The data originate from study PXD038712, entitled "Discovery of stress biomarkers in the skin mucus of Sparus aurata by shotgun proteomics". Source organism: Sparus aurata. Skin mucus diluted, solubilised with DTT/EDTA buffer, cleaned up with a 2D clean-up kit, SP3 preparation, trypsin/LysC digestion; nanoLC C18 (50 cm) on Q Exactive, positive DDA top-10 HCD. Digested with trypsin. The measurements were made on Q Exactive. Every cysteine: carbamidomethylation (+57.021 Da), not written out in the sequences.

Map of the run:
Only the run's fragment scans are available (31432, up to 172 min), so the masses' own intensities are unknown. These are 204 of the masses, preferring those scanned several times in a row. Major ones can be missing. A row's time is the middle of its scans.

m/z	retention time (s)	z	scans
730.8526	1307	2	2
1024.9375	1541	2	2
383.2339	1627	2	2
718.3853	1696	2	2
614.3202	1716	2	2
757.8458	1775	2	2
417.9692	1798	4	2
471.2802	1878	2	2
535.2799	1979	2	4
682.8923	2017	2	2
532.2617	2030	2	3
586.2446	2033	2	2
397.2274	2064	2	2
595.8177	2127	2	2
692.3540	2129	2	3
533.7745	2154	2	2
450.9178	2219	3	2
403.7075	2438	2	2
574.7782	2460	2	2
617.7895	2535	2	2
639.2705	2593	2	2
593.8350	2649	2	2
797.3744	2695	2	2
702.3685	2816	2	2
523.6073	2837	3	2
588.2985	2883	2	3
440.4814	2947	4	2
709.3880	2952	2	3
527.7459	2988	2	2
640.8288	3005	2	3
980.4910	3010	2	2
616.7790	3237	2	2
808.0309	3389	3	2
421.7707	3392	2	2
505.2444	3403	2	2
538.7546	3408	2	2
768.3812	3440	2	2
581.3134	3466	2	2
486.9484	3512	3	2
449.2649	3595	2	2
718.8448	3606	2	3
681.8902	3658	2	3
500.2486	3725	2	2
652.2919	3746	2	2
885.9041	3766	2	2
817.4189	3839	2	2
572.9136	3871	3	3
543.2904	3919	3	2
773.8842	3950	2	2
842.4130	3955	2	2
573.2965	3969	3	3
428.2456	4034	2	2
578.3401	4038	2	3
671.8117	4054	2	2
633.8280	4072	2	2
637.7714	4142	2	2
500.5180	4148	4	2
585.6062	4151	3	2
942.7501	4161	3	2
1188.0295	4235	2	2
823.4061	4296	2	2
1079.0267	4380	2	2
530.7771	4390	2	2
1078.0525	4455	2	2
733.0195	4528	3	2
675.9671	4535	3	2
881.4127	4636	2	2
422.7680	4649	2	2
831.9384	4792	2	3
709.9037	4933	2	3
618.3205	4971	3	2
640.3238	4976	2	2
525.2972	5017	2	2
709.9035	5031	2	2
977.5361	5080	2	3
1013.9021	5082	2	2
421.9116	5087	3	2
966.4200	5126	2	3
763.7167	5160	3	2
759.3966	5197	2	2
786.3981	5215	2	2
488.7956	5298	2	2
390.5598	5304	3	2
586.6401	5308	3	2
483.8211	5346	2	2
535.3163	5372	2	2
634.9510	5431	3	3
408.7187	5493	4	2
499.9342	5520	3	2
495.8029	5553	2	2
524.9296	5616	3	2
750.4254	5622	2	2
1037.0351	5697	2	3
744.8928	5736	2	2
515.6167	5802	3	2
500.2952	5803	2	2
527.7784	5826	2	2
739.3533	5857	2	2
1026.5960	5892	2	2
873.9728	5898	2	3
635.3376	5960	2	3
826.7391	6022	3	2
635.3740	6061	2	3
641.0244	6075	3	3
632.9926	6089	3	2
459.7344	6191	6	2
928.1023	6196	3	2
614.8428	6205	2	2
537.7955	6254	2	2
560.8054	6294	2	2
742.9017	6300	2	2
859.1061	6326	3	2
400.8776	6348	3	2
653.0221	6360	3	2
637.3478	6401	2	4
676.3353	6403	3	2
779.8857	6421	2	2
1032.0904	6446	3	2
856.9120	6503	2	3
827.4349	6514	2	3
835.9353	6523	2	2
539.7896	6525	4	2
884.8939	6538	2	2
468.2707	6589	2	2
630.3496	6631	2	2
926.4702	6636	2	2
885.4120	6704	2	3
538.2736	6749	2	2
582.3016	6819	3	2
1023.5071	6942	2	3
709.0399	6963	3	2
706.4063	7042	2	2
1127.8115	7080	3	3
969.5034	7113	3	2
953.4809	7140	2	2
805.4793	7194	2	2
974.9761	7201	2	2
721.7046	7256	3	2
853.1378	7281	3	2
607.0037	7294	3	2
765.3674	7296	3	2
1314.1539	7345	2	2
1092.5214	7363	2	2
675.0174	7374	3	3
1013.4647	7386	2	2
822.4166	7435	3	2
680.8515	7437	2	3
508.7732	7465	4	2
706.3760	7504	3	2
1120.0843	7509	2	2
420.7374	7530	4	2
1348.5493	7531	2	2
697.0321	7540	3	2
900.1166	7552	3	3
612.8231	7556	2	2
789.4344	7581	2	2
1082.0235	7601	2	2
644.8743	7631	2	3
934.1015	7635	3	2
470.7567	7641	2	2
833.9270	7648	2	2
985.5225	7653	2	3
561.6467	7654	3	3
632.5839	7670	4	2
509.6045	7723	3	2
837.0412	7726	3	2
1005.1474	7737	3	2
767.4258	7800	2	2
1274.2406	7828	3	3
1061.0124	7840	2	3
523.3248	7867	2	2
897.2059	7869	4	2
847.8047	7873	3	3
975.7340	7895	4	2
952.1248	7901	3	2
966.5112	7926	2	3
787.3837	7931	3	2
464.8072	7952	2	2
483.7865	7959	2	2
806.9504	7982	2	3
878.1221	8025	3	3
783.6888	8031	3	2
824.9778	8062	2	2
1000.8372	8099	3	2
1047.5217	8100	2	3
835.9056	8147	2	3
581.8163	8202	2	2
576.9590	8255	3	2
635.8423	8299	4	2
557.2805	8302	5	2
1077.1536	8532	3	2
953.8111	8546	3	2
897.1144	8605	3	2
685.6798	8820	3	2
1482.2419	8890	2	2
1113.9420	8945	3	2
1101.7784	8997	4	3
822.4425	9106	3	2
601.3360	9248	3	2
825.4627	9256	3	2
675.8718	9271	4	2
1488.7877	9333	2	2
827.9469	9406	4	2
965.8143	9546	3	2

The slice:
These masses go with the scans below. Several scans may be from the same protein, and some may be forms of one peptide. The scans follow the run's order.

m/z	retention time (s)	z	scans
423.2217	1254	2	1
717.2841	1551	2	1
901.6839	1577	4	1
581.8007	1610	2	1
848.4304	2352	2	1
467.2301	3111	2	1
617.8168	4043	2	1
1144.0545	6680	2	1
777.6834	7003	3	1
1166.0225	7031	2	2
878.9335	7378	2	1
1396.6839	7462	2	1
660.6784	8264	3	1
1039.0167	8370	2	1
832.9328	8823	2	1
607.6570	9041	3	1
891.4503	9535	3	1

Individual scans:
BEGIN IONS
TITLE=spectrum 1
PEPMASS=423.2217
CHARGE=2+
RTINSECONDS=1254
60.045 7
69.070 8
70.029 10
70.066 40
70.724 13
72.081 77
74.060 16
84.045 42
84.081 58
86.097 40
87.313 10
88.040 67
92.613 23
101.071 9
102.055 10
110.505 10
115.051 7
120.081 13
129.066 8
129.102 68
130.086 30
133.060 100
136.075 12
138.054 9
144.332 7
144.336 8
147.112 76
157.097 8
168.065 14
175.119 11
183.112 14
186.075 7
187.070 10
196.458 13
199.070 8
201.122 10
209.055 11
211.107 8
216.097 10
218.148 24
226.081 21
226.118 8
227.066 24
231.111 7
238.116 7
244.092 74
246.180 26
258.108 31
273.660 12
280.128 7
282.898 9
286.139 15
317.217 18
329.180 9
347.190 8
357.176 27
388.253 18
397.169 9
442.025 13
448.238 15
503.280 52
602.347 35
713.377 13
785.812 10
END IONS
What it could be:
#1 DQVDAAVK 99%
Matched peaks: Imm-V (72.081); Imm-Q-NH3 (84.045); Imm-K-NH3 (84.081); a1 (88.040); Imm-Q (101.071); y1-H2O (129.102); y1-NH3 (130.086); y1 (147.112); a2 (216.097); b2-H2O (226.081); b2-NH3 (227.066); b2 (244.092); y2 (246.180); DAA internal (258.108); VDA internal (286.139); y3 (317.217); VDAA internal (357.176); y4 (388.253); y5 (503.280); y6 (602.347); y7-NH3 (713.377)

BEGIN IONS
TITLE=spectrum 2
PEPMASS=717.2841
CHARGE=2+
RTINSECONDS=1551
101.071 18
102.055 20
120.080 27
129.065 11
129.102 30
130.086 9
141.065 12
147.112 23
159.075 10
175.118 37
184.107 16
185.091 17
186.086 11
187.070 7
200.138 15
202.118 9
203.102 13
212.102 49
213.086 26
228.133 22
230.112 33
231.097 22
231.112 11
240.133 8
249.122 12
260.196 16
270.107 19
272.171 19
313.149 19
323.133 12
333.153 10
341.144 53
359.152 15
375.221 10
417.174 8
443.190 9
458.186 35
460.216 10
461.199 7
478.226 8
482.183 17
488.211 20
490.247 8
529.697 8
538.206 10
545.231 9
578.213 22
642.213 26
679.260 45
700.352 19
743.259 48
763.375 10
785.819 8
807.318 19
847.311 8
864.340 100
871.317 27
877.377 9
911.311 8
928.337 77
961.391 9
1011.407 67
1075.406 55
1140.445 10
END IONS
What it could be:
#1 AGTEFGQTCCM(ox)R 99%
Matched peaks: a2 (101.071); Imm-E (102.055); Imm-F (120.080); b2 (129.065); GT-H2O internal (141.065); GT internal (159.075); y1 (175.118); GQ internal (186.086); a3 (202.118); TE-CO internal (203.102); b3-H2O (212.102); TE-H2O internal (213.086); b3 (230.112); TE internal (231.097); FGQ internal (333.153); b4-H2O (341.144); b4 (359.152); y3 (482.183); b5-H2O (488.211); y8-NH3(2+) (529.697); y8(2+) (538.206); b6-H2O (545.231); y4-CH4SO (578.213); y4 (642.213); y5-CH4SO (679.260); y5 (743.259); y6-CH4SO (807.318); y7-CH4SO (864.340); y6 (871.317); y7-NH3 (911.311); y7 (928.337); y8-CH4SO (1011.407); y8 (1075.406); y9-CH4SO (1140.445)

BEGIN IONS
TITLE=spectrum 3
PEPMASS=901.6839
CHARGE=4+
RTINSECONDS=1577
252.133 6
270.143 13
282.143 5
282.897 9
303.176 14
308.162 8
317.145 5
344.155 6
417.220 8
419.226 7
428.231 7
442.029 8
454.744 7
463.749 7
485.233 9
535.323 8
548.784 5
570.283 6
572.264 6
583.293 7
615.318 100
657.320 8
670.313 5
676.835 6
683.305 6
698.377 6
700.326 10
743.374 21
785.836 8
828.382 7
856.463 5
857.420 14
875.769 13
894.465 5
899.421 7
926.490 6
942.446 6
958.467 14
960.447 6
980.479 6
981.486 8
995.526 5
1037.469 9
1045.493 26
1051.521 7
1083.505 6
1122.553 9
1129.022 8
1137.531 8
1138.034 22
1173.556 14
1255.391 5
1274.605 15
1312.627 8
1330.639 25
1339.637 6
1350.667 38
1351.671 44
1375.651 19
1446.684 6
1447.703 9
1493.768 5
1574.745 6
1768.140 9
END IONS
What it could be:
#1 EVKPVSSQASTSEPATSQSQQATTQSTNQPTNQR 90%
Matched peaks: PAT-H2O internal (252.133); PAT internal (270.143); y2 (303.176); y5(2+) (308.162); TSQ internal (317.145); QSQ internal (344.155); y3 (417.220); b8-H2O(2+) (419.226); b8(2+) (428.231); b9-H2O(2+) (454.744); b9(2+) (463.749); PATSQ internal (485.233); b5-H2O (535.323); b11-H2O(2+) (548.784); PVSSQA internal (570.283); PATSQS internal (572.264); y5 (615.318); y6 (743.374); y7 (857.420); b18-NH3(2+) (899.421); b9 (926.490); b19-H2O(2+) (942.446); y8 (958.467); y9 (1045.493); y21-NH3(2+) (1129.022); y21(2+) (1137.531); y21(2+) 13C (1138.034); y10 (1173.556); y11 (1274.605); b13-H2O (1312.627); b13 (1330.639); y12 (1375.651); y13 (1446.684); y14 (1574.745)

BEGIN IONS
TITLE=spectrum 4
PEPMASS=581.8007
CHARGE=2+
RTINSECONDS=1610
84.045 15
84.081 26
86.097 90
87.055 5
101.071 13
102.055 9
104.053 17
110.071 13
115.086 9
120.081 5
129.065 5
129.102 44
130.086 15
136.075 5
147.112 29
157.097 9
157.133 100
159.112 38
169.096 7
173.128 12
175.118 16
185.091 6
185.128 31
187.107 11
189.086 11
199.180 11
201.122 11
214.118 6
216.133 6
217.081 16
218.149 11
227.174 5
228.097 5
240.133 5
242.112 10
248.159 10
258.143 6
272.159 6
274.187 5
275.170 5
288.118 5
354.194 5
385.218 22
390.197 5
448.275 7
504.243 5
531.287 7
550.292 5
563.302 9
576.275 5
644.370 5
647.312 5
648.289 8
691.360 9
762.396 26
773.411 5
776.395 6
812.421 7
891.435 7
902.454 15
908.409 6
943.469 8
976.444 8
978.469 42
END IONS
What it could be:
#1 AISEAQDSITK 99%
Matched peaks: Imm-E-H2O (84.045); Imm-K-NH3 (84.081); Imm-L/I (86.097); Imm-Q (101.071); Imm-E (102.055); y1-H2O (129.102); y1-NH3 (130.086); y1 (147.112); a2 (157.133); IS-CO internal (173.128); b2 (185.128); SE-CO internal (189.086); IS internal (201.122); SE internal (217.081); y2 (248.159); b3 (272.159); SEA internal (288.118); y4 (448.275); y5 (563.302); y6 (691.360); y7 (762.396); y8 (891.435); y9 (978.469)

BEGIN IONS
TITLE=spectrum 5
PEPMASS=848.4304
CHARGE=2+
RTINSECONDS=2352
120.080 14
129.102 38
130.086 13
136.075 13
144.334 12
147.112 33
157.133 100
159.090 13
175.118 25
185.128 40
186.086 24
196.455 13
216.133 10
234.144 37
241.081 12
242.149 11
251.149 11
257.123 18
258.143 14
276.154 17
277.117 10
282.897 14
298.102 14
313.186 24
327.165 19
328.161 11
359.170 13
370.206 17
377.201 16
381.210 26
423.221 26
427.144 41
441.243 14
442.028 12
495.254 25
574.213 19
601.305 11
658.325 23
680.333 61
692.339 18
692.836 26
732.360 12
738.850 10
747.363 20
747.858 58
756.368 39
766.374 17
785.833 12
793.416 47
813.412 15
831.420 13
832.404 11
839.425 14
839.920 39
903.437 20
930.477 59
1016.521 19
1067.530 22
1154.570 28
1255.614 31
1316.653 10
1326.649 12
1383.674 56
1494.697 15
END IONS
What it could be:
#1 AIQGATSHHLGQNFSK 99%
Matched peaks: Imm-F (120.080); y1-H2O (129.102); y1-NH3 (130.086); y1 (147.112); a2 (157.133); b2 (185.128); QG internal (186.086); y2-H2O (216.133); y2 (234.144); IQ internal (242.149); HL internal (251.149); QGA internal (257.123); b3 (313.186); b4 (370.206); y3 (381.210); b5 (441.243); y4 (495.254); b12(2+) (601.305); b13(2+) (658.325); y6 (680.333); y13(2+) (692.339); y13(2+) 13C (692.836); y14-H2O(2+) (747.363); y14-NH3(2+) (747.858); y14(2+) (756.368); b8 (766.374); y7 (793.416); prec-H2O(2+) (839.425); prec-NH3(2+) (839.920); b9 (903.437); y8 (930.477); b10 (1016.521); y9 (1067.530); y10 (1154.570); y11 (1255.614); y12 (1326.649); y13 (1383.674); y14-NH3 (1494.697)

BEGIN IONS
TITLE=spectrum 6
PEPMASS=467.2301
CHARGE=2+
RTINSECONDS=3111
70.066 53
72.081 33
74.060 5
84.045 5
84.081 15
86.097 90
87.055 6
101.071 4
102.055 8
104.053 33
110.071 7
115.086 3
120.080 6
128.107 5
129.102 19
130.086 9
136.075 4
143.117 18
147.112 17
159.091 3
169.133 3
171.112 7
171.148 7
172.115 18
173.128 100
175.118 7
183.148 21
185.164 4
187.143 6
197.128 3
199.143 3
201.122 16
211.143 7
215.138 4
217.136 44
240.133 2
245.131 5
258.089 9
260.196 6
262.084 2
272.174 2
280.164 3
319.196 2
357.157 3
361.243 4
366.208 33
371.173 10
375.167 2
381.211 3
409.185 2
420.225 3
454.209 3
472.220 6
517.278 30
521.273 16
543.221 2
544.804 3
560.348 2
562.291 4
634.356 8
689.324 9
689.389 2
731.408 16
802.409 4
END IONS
What it could be:
#1 MLGDPCLK 99%
Matched peaks: Imm-P (70.066); Imm-K-NH3 (84.081); Imm-L/I (86.097); Imm-M (104.053); y1-H2O (129.102); y1-NH3 (130.086); y1 (147.112); a2 (217.136); b2 (245.131); y2 (260.196); PCL internal (371.173); y3 (420.225); y4 (517.278); y6 (689.324); y7 (802.409)

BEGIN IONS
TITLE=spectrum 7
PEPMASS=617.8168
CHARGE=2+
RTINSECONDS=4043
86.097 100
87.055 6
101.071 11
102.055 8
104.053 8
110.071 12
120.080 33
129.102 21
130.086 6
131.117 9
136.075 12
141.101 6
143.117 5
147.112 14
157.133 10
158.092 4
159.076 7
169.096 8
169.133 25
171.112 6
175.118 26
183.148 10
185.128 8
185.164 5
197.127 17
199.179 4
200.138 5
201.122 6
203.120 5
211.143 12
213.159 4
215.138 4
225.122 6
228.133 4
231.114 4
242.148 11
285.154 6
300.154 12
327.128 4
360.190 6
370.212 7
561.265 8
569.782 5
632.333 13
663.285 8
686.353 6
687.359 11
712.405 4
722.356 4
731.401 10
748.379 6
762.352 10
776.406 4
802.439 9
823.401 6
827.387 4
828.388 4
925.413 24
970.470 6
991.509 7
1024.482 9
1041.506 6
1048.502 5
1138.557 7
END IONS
What it could be:
#1 LPVYVQNMDR 99%
Matched peaks: Imm-L/I (86.097); Imm-N (87.055); Imm-Q (101.071); Imm-M (104.053); Imm-Y (136.075); y1-NH3 (158.092); y1 (175.118); a2 (183.148); b2 (211.143); PVY internal (360.190); y9(2+) (561.265); y5 (663.285); y6 (762.352); y7 (925.413); y8 (1024.482)

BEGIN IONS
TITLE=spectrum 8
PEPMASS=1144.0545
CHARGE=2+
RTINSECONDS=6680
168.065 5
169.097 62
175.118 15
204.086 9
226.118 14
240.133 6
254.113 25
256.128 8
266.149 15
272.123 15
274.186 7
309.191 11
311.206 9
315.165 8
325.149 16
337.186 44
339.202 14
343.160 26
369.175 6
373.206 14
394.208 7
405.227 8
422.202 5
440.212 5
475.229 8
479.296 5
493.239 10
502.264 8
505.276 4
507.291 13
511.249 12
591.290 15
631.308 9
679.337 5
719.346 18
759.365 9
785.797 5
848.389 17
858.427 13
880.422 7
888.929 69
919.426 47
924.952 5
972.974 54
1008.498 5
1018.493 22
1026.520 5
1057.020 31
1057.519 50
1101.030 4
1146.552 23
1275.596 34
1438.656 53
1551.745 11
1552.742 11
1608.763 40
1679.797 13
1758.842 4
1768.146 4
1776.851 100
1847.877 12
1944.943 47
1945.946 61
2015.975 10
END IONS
What it could be:
#1 SSPAPAPAGLYEQVAEQGEMVR 99%
Matched peaks: PA internal (169.097); y1 (175.118); PAG internal (226.118); APA internal (240.133); b3-H2O (254.113); SPA internal (256.128); PAP internal (266.149); b3 (272.123); y2 (274.186); a4 (315.165); b4-H2O (325.149); PAPA internal (337.186); PAGL internal (339.202); b4 (343.160); PAPAG internal (394.208); y3 (405.227); b5-H2O (422.202); b5 (440.212); b6-H2O (493.239); PAGLY internal (502.264); PAPAPA internal (505.276); PAPAGL internal (507.291); b6 (511.249); y5 (591.290); PAGLYE internal (631.308); b8 (679.337); y6 (719.346); y7 (848.389); y16-NH3(2+) (880.422); y16(2+) (888.929); y8 (919.426); y18(2+) (972.974); y19(2+) (1008.498); y9 (1018.493); y20(2+) (1057.020); y20(2+) 13C (1057.519); y10 (1146.552); y11 (1275.596); y12 (1438.656); y13 (1551.745); y13 13C (1552.742); y14 (1608.763); y15 (1679.797); y16-H2O (1758.842); y16 (1776.851); y17 (1847.877); y18 (1944.943); y18 13C (1945.946); y19 (2015.975)

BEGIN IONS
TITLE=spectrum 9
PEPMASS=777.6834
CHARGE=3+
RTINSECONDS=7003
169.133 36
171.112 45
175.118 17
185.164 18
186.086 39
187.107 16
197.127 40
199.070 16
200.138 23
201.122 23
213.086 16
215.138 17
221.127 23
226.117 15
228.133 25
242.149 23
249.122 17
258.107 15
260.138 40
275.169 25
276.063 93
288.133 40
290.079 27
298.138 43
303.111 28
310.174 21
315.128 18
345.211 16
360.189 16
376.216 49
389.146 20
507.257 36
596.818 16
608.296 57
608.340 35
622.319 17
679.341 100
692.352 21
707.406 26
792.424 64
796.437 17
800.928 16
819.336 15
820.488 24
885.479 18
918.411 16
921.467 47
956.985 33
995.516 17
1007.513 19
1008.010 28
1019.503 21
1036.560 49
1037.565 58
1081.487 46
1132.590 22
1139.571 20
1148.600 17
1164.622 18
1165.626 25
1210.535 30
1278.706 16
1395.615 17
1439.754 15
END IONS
What it could be:
#1 TWSNNFSVGQECELATMTGAK 99%
Matched peaks: y2-H2O (200.138); y2-NH3 (201.122); a2 (260.138); y3 (275.169); b2 (288.133); GQE internal (315.128); y4 (376.216); y5 (507.257); y7 (679.341); y8 (792.424); b7-H2O (819.336); b8-H2O (918.411); y9 (921.467); y10 (1081.487); y11 (1210.535); y13 (1395.615)

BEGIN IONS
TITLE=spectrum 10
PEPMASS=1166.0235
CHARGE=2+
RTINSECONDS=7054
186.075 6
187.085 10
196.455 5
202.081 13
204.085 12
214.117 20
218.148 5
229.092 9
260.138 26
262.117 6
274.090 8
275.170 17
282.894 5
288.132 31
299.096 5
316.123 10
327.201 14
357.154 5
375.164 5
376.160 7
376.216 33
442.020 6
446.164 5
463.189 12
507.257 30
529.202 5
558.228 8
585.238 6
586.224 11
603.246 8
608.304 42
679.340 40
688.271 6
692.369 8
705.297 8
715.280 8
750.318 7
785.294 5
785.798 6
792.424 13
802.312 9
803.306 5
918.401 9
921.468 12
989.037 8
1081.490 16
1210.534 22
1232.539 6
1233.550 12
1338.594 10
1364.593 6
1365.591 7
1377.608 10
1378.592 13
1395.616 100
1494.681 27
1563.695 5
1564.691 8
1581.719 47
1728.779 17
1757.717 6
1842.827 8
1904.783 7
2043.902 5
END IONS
Same neutral mass as scan 9, in a different charge state. The peaks in common include scan 9's y4, y5, y7, y8, y9, y10, y11 and y13.
What it could be:
#1 TWSNNFSVGQECELATMTGAK 99%
Matched peaks: SN internal (202.081); y2 (218.148); NN internal (229.092); a2 (260.138); NF internal (262.117); y3 (275.170); b2 (288.132); SNN internal (316.123); b3-H2O (357.154); b3 (375.164); NNF internal (376.160); y4 (376.216); SNNF internal (463.189); y5 (507.257); b5-H2O (585.238); b5-NH3 (586.224); b5 (603.246); y6 (608.304); y7 (679.340); b6 (750.318); y8 (792.424); b8-H2O (918.401); y9 (921.468); y10 (1081.490); y11 (1210.534); y12 (1338.594); y13-H2O (1377.608); y13-NH3 (1378.592); y13 (1395.616); y14 (1494.681); y15-H2O (1563.695); y15-NH3 (1564.691); y15 (1581.719); y16 (1728.779); y17 (1842.827); y19 (2043.902)

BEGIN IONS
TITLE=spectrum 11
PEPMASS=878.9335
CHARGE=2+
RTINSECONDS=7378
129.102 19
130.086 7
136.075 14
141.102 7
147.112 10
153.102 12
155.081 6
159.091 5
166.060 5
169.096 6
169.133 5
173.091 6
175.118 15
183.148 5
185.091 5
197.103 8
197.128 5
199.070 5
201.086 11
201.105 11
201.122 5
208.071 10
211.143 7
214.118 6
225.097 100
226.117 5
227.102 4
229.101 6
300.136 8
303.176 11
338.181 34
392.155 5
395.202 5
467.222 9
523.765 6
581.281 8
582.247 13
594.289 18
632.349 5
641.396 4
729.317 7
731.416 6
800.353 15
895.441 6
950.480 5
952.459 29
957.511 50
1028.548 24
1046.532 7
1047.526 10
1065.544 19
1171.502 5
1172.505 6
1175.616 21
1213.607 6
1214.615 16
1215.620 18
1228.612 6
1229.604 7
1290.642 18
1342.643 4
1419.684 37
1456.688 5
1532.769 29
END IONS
What it could be:
#1 SHIEDFAPEVAWVTR 99%
Matched peaks: AP-CO internal (141.102); Imm-W (159.091); AP internal (169.096); y1 (175.118); a2 (197.103); VT internal (201.122); b2 (225.097); PE internal (227.102); b3 (338.181); b4 (467.222); b5 (582.247); y5 (632.349); b6 (729.317); y6 (731.416); b7 (800.353); y8 (957.511); y9 (1028.548); y10 (1175.616); y11 (1290.642); y12 (1419.684); y13 (1532.769)

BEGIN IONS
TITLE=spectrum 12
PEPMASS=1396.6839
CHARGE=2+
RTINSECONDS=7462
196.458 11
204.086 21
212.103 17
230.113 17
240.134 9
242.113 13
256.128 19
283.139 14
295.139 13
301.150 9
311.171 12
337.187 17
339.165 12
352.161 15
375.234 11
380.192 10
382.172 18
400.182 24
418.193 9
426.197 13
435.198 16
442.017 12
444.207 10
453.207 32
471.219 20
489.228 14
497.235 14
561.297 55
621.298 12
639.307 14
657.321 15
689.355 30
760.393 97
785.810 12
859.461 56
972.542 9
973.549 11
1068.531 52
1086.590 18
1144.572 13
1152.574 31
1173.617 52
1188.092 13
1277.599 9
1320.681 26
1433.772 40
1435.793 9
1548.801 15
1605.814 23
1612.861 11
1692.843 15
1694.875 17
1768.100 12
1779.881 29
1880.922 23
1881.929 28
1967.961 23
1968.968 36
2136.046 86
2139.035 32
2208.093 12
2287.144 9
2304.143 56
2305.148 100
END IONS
What it could be:
#1 AASTSAPAPASTSSGDLFSNIVAQGETVR 99%
Matched peaks: b3-H2O (212.103); b3 (230.113); APA internal (240.134); SAP internal (256.128); APAP internal (337.187); y3 (375.234); b5-H2O (400.182); b5 (418.193); PASTS internal (444.207); b6-H2O (471.219); b6 (489.228); y5 (561.297); b8-H2O (639.307); b8 (657.321); y6 (689.355); y7 (760.393); y8 (859.461); y9 (972.542); y9 13C (973.549); y21(2+) (1068.531); y10 (1086.590); y23(2+) (1152.574); y11 (1173.617); y24(2+) (1188.092); y12 (1320.681); y13 (1433.772); y14 (1548.801); y15 (1605.814); y16 (1692.843); y17 (1779.881); y18 (1880.922); y18 13C (1881.929); y19 (1967.961); y19 13C (1968.968); y21 (2136.046); y23 (2304.143); y23 13C (2305.148)

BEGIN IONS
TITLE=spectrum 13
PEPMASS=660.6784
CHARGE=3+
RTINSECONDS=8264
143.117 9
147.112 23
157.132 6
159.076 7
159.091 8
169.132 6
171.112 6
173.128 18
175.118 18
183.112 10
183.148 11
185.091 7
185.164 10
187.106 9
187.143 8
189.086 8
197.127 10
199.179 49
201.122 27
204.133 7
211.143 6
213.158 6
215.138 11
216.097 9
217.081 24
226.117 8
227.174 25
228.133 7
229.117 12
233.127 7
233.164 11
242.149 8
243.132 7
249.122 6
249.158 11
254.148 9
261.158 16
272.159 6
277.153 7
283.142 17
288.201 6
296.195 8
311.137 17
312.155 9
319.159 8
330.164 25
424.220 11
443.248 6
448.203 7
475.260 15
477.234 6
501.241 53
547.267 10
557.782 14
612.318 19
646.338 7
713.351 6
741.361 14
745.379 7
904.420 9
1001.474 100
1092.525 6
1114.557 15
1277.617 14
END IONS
What it could be:
#1 LLSELFYLPYEHGATAR 99%
Matched peaks: LS-CO internal (173.128); y1 (175.118); LS-H2O internal (183.112); LP-CO internal (183.148); SE-CO internal (189.086); a2 (199.179); LS internal (201.122); LP internal (211.143); EL-CO internal (215.138); SE internal (217.081); b2 (227.174); LF-CO internal (233.164); EL internal (243.132); YL-CO internal (249.158); LF internal (261.158); YL internal (277.153); FY-CO internal (283.142); b3-H2O (296.195); FY internal (311.137); LSE-H2O internal (312.155); LSE internal (330.164); LFY internal (424.220); b4 (443.248); y5 (475.260); SELF internal (477.234); y9(2+) (501.241); y10(2+) (557.782); y6 (612.318); y7 (741.361); y8 (904.420); y9 (1001.474); y10 (1114.557); y11 (1277.617)

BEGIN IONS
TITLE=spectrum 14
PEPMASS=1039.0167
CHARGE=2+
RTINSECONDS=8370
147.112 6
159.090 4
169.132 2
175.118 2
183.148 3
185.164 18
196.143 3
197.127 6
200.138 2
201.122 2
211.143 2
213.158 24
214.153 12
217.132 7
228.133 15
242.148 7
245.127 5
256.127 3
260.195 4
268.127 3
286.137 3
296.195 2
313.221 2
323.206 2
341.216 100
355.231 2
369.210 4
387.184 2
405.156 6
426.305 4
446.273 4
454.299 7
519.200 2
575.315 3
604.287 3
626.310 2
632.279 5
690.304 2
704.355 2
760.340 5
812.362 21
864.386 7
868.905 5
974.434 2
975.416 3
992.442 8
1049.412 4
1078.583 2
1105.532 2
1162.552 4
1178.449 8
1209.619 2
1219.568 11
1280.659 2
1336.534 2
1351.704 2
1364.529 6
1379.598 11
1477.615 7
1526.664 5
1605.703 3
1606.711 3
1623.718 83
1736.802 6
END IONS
What it could be:
#1 IVQIPFCGGIQCEEWIK 99%
Matched peaks: y1 (147.112); Imm-W (159.090); IP-CO internal (183.148); a2 (185.164); VQ-CO internal (200.138); IP internal (211.143); b2 (213.158); QI-CO internal (214.153); PF-CO internal (217.132); VQ internal (228.133); QI internal (242.148); PF internal (245.127); y2 (260.195); a3 (313.221); b3-H2O (323.206); b3 (341.216); PFC internal (405.156); a4 (426.305); y3 (446.273); b4 (454.299); PFCGG internal (519.200); y4 (575.315); PFCGGI internal (632.279); y11(2+) (690.304); y5 (704.355); y13(2+) (812.362); y6 (864.386); y14(2+) (868.905); y7-H2O (974.434); y7-NH3 (975.416); y7 (992.442); y8 (1105.532); y9 (1162.552); y10 (1219.568); y11 (1379.598); y12 (1526.664); y13-H2O (1605.703); y13-H2O 13C (1606.711); y13 (1623.718); y14 (1736.802)

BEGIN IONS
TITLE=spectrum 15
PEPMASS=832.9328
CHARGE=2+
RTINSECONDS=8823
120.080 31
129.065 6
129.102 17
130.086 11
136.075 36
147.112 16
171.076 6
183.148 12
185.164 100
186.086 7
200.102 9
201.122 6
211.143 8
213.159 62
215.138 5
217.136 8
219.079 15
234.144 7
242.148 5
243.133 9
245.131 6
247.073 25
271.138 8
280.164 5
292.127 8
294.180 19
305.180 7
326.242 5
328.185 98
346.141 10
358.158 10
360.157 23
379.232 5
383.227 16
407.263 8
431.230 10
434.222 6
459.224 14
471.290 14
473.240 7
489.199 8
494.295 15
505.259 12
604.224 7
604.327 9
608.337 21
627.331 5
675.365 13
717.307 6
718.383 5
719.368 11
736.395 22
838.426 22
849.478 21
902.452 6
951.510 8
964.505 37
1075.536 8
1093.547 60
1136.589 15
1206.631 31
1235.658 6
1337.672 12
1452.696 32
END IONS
What it could be:
#1 LVDMLEDIQNSLFK 99%
Matched peaks: Imm-F (120.080); y1-H2O (129.102); y1-NH3 (130.086); y1 (147.112); a2 (185.164); SL internal (201.122); b2 (213.159); LE-CO internal (215.138); ML-CO internal (217.136); DM-CO internal (219.079); IQ internal (242.148); LE internal (243.133); ML internal (245.131); DM internal (247.073); y2 (294.180); b3 (328.185); VDM internal (346.141); LED internal (358.158); DML internal (360.157); y3 (407.263); a4 (431.230); b4 (459.224); DMLE internal (489.199); y4 (494.295); y5 (608.337); y6-H2O (718.383); y6-NH3 (719.368); y6 (736.395); y7 (849.478); y8 (964.505); y9-H2O (1075.536); y9 (1093.547); y10 (1206.631); y11 (1337.672); y12 (1452.696)

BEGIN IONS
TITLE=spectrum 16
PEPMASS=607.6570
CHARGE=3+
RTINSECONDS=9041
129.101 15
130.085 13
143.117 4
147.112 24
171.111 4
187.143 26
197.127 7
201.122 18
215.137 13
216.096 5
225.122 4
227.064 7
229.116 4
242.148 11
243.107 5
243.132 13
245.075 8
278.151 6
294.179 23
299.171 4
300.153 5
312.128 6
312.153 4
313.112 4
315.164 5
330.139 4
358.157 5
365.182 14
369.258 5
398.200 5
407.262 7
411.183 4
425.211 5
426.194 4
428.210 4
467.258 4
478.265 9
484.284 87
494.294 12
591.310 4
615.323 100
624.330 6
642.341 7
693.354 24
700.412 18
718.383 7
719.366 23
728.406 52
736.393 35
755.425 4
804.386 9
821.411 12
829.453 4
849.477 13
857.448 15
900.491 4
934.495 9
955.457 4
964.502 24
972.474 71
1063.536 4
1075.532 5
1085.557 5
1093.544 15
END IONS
Relative to scan 15, this peptide measures about 156.10 Da heavier. The peaks in common include that scan's y1, y2, y3, y4, y6, y7, y8 and y9. Moved by the same mass: scan 15's b2 to 369.258 (b3 here), b3 to 484.284 (b4 here), b4 to 615.323 (b5 here).
What it could be:
#1 RLVDMLEDIQNSLFK 99%
Matched peaks: y1-H2O (129.101); y1-NH3 (130.085); y1 (147.112); SL internal (201.122); LE-CO internal (215.137); LE-H2O internal (225.122); ED-H2O internal (227.064); DI internal (229.116); IQ internal (242.148); QN internal (243.107); LE internal (243.132); ED internal (245.075); y2 (294.179); QNS-H2O internal (312.128); NSL internal (315.164); QNS internal (330.139); LED internal (358.157); b3 (369.258); y3 (407.262); b4-NH3 (467.258); b4 (484.284); y4 (494.294); y5-NH3 (591.310); b5 (615.323); a6 (700.412); y6-H2O (718.383); y6-NH3 (719.366); b6 (728.406); y6 (736.393); a7 (829.453); y7 (849.477); b7 (857.448); y8 (964.502); b8 (972.474); y9-H2O (1075.532); b9 (1085.557); y9 (1093.544)

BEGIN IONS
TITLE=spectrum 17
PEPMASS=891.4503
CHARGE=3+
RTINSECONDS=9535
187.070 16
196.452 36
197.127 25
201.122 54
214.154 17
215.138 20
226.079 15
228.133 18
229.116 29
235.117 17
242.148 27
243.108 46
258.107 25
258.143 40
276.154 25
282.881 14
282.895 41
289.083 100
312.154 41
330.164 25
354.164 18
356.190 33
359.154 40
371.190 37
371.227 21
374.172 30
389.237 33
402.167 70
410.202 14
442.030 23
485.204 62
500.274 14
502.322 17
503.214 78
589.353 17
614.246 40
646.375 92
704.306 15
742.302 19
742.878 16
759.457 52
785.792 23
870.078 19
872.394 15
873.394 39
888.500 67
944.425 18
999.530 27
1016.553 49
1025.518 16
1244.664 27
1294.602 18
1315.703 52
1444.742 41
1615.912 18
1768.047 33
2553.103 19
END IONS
What it could be:
#1 (ac)-MDLTEQINQLEADLQELGSLLEK 99%
Matched peaks: AD internal (187.070); LT-H2O internal (197.127); SL internal (201.122); QI-CO internal (214.154); LT internal (215.138); IN internal (228.133); DL internal (229.116); QI internal (242.148); NQ internal (243.108); EQ internal (258.107); y2-H2O (258.143); y2 (276.154); b2 (289.083); DLT-H2O internal (312.154); DLT internal (330.164); QIN internal (356.190); TEQ internal (359.154); EQI internal (371.190); y3-H2O (371.227); a3 (374.172); y3 (389.237); b3 (402.167); b4-H2O (485.204); y9-NH3(2+) (500.274); y4 (502.322); b4 (503.214); y5 (589.353); b5-H2O (614.246); y6 (646.375); b6-H2O (742.302); y7 (759.457); b7 (873.394); y8 (888.500); y9-NH3 (999.530); y9 (1016.553); y11 (1244.664); y12 (1315.703); y13 (1444.742)

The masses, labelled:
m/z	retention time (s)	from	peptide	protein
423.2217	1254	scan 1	DQVDAAVK	EPRS1
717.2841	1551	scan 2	AGTEFGQTCCM(ox)R	EPRS1
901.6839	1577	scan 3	EVKPVSSQASTSEPATSQSQQATTQSTNQPTNQR	a variant or close relative of WDR91
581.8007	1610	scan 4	AISEAQDSITK	zc3h14
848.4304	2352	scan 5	AIQGATSHHLGQNFSK	EPRS1
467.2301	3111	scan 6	MLGDPCLK	EPRS1
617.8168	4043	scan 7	LPVYVQNMDR	WDR91
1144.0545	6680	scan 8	SSPAPAPAGLYEQVAEQGEMVR	EPRS1
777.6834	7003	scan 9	TWSNNFSVGQECELATMTGAK	FABP6
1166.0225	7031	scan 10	TWSNNFSVGQECELATMTGAK	FABP6
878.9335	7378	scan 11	SHIEDFAPEVAWVTR	EPRS1
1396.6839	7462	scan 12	AASTSAPAPASTSSGDLFSNIVAQGETVR	EPRS1
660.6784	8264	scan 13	LLSELFYLPYEHGATAR	ogal
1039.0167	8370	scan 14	IVQIPFCGGIQCEEWIK	EPRS1
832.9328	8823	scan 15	LVDMLEDIQNSLFK	EPRS1
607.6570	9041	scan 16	RLVDMLEDIQNSLFK	EPRS1
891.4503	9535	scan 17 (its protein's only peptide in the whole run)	(ac)-MDLTEQINQLEADLQELGSLLEK	CACYBP (rests on one peptide)

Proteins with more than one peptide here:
- Scans 1, 2, 5, 6, 8, 11, 12, 14, 15 and 16: 10 peptides of Bifunctional glutamate/proline--tRNA ligase (EPRS1, A0A671YUF6). These scans cover residues 326-337, 660-667, 746-774, 931-938, 983-1004, 1255-1269, 1398-1413, 1563-1577 and 1605-1621 of its 1675 residues.
- Scans 3 and 7: 2 peptides of WD repeat-containing protein 91 (WDR91, A0A671VCJ1) or of its close relatives.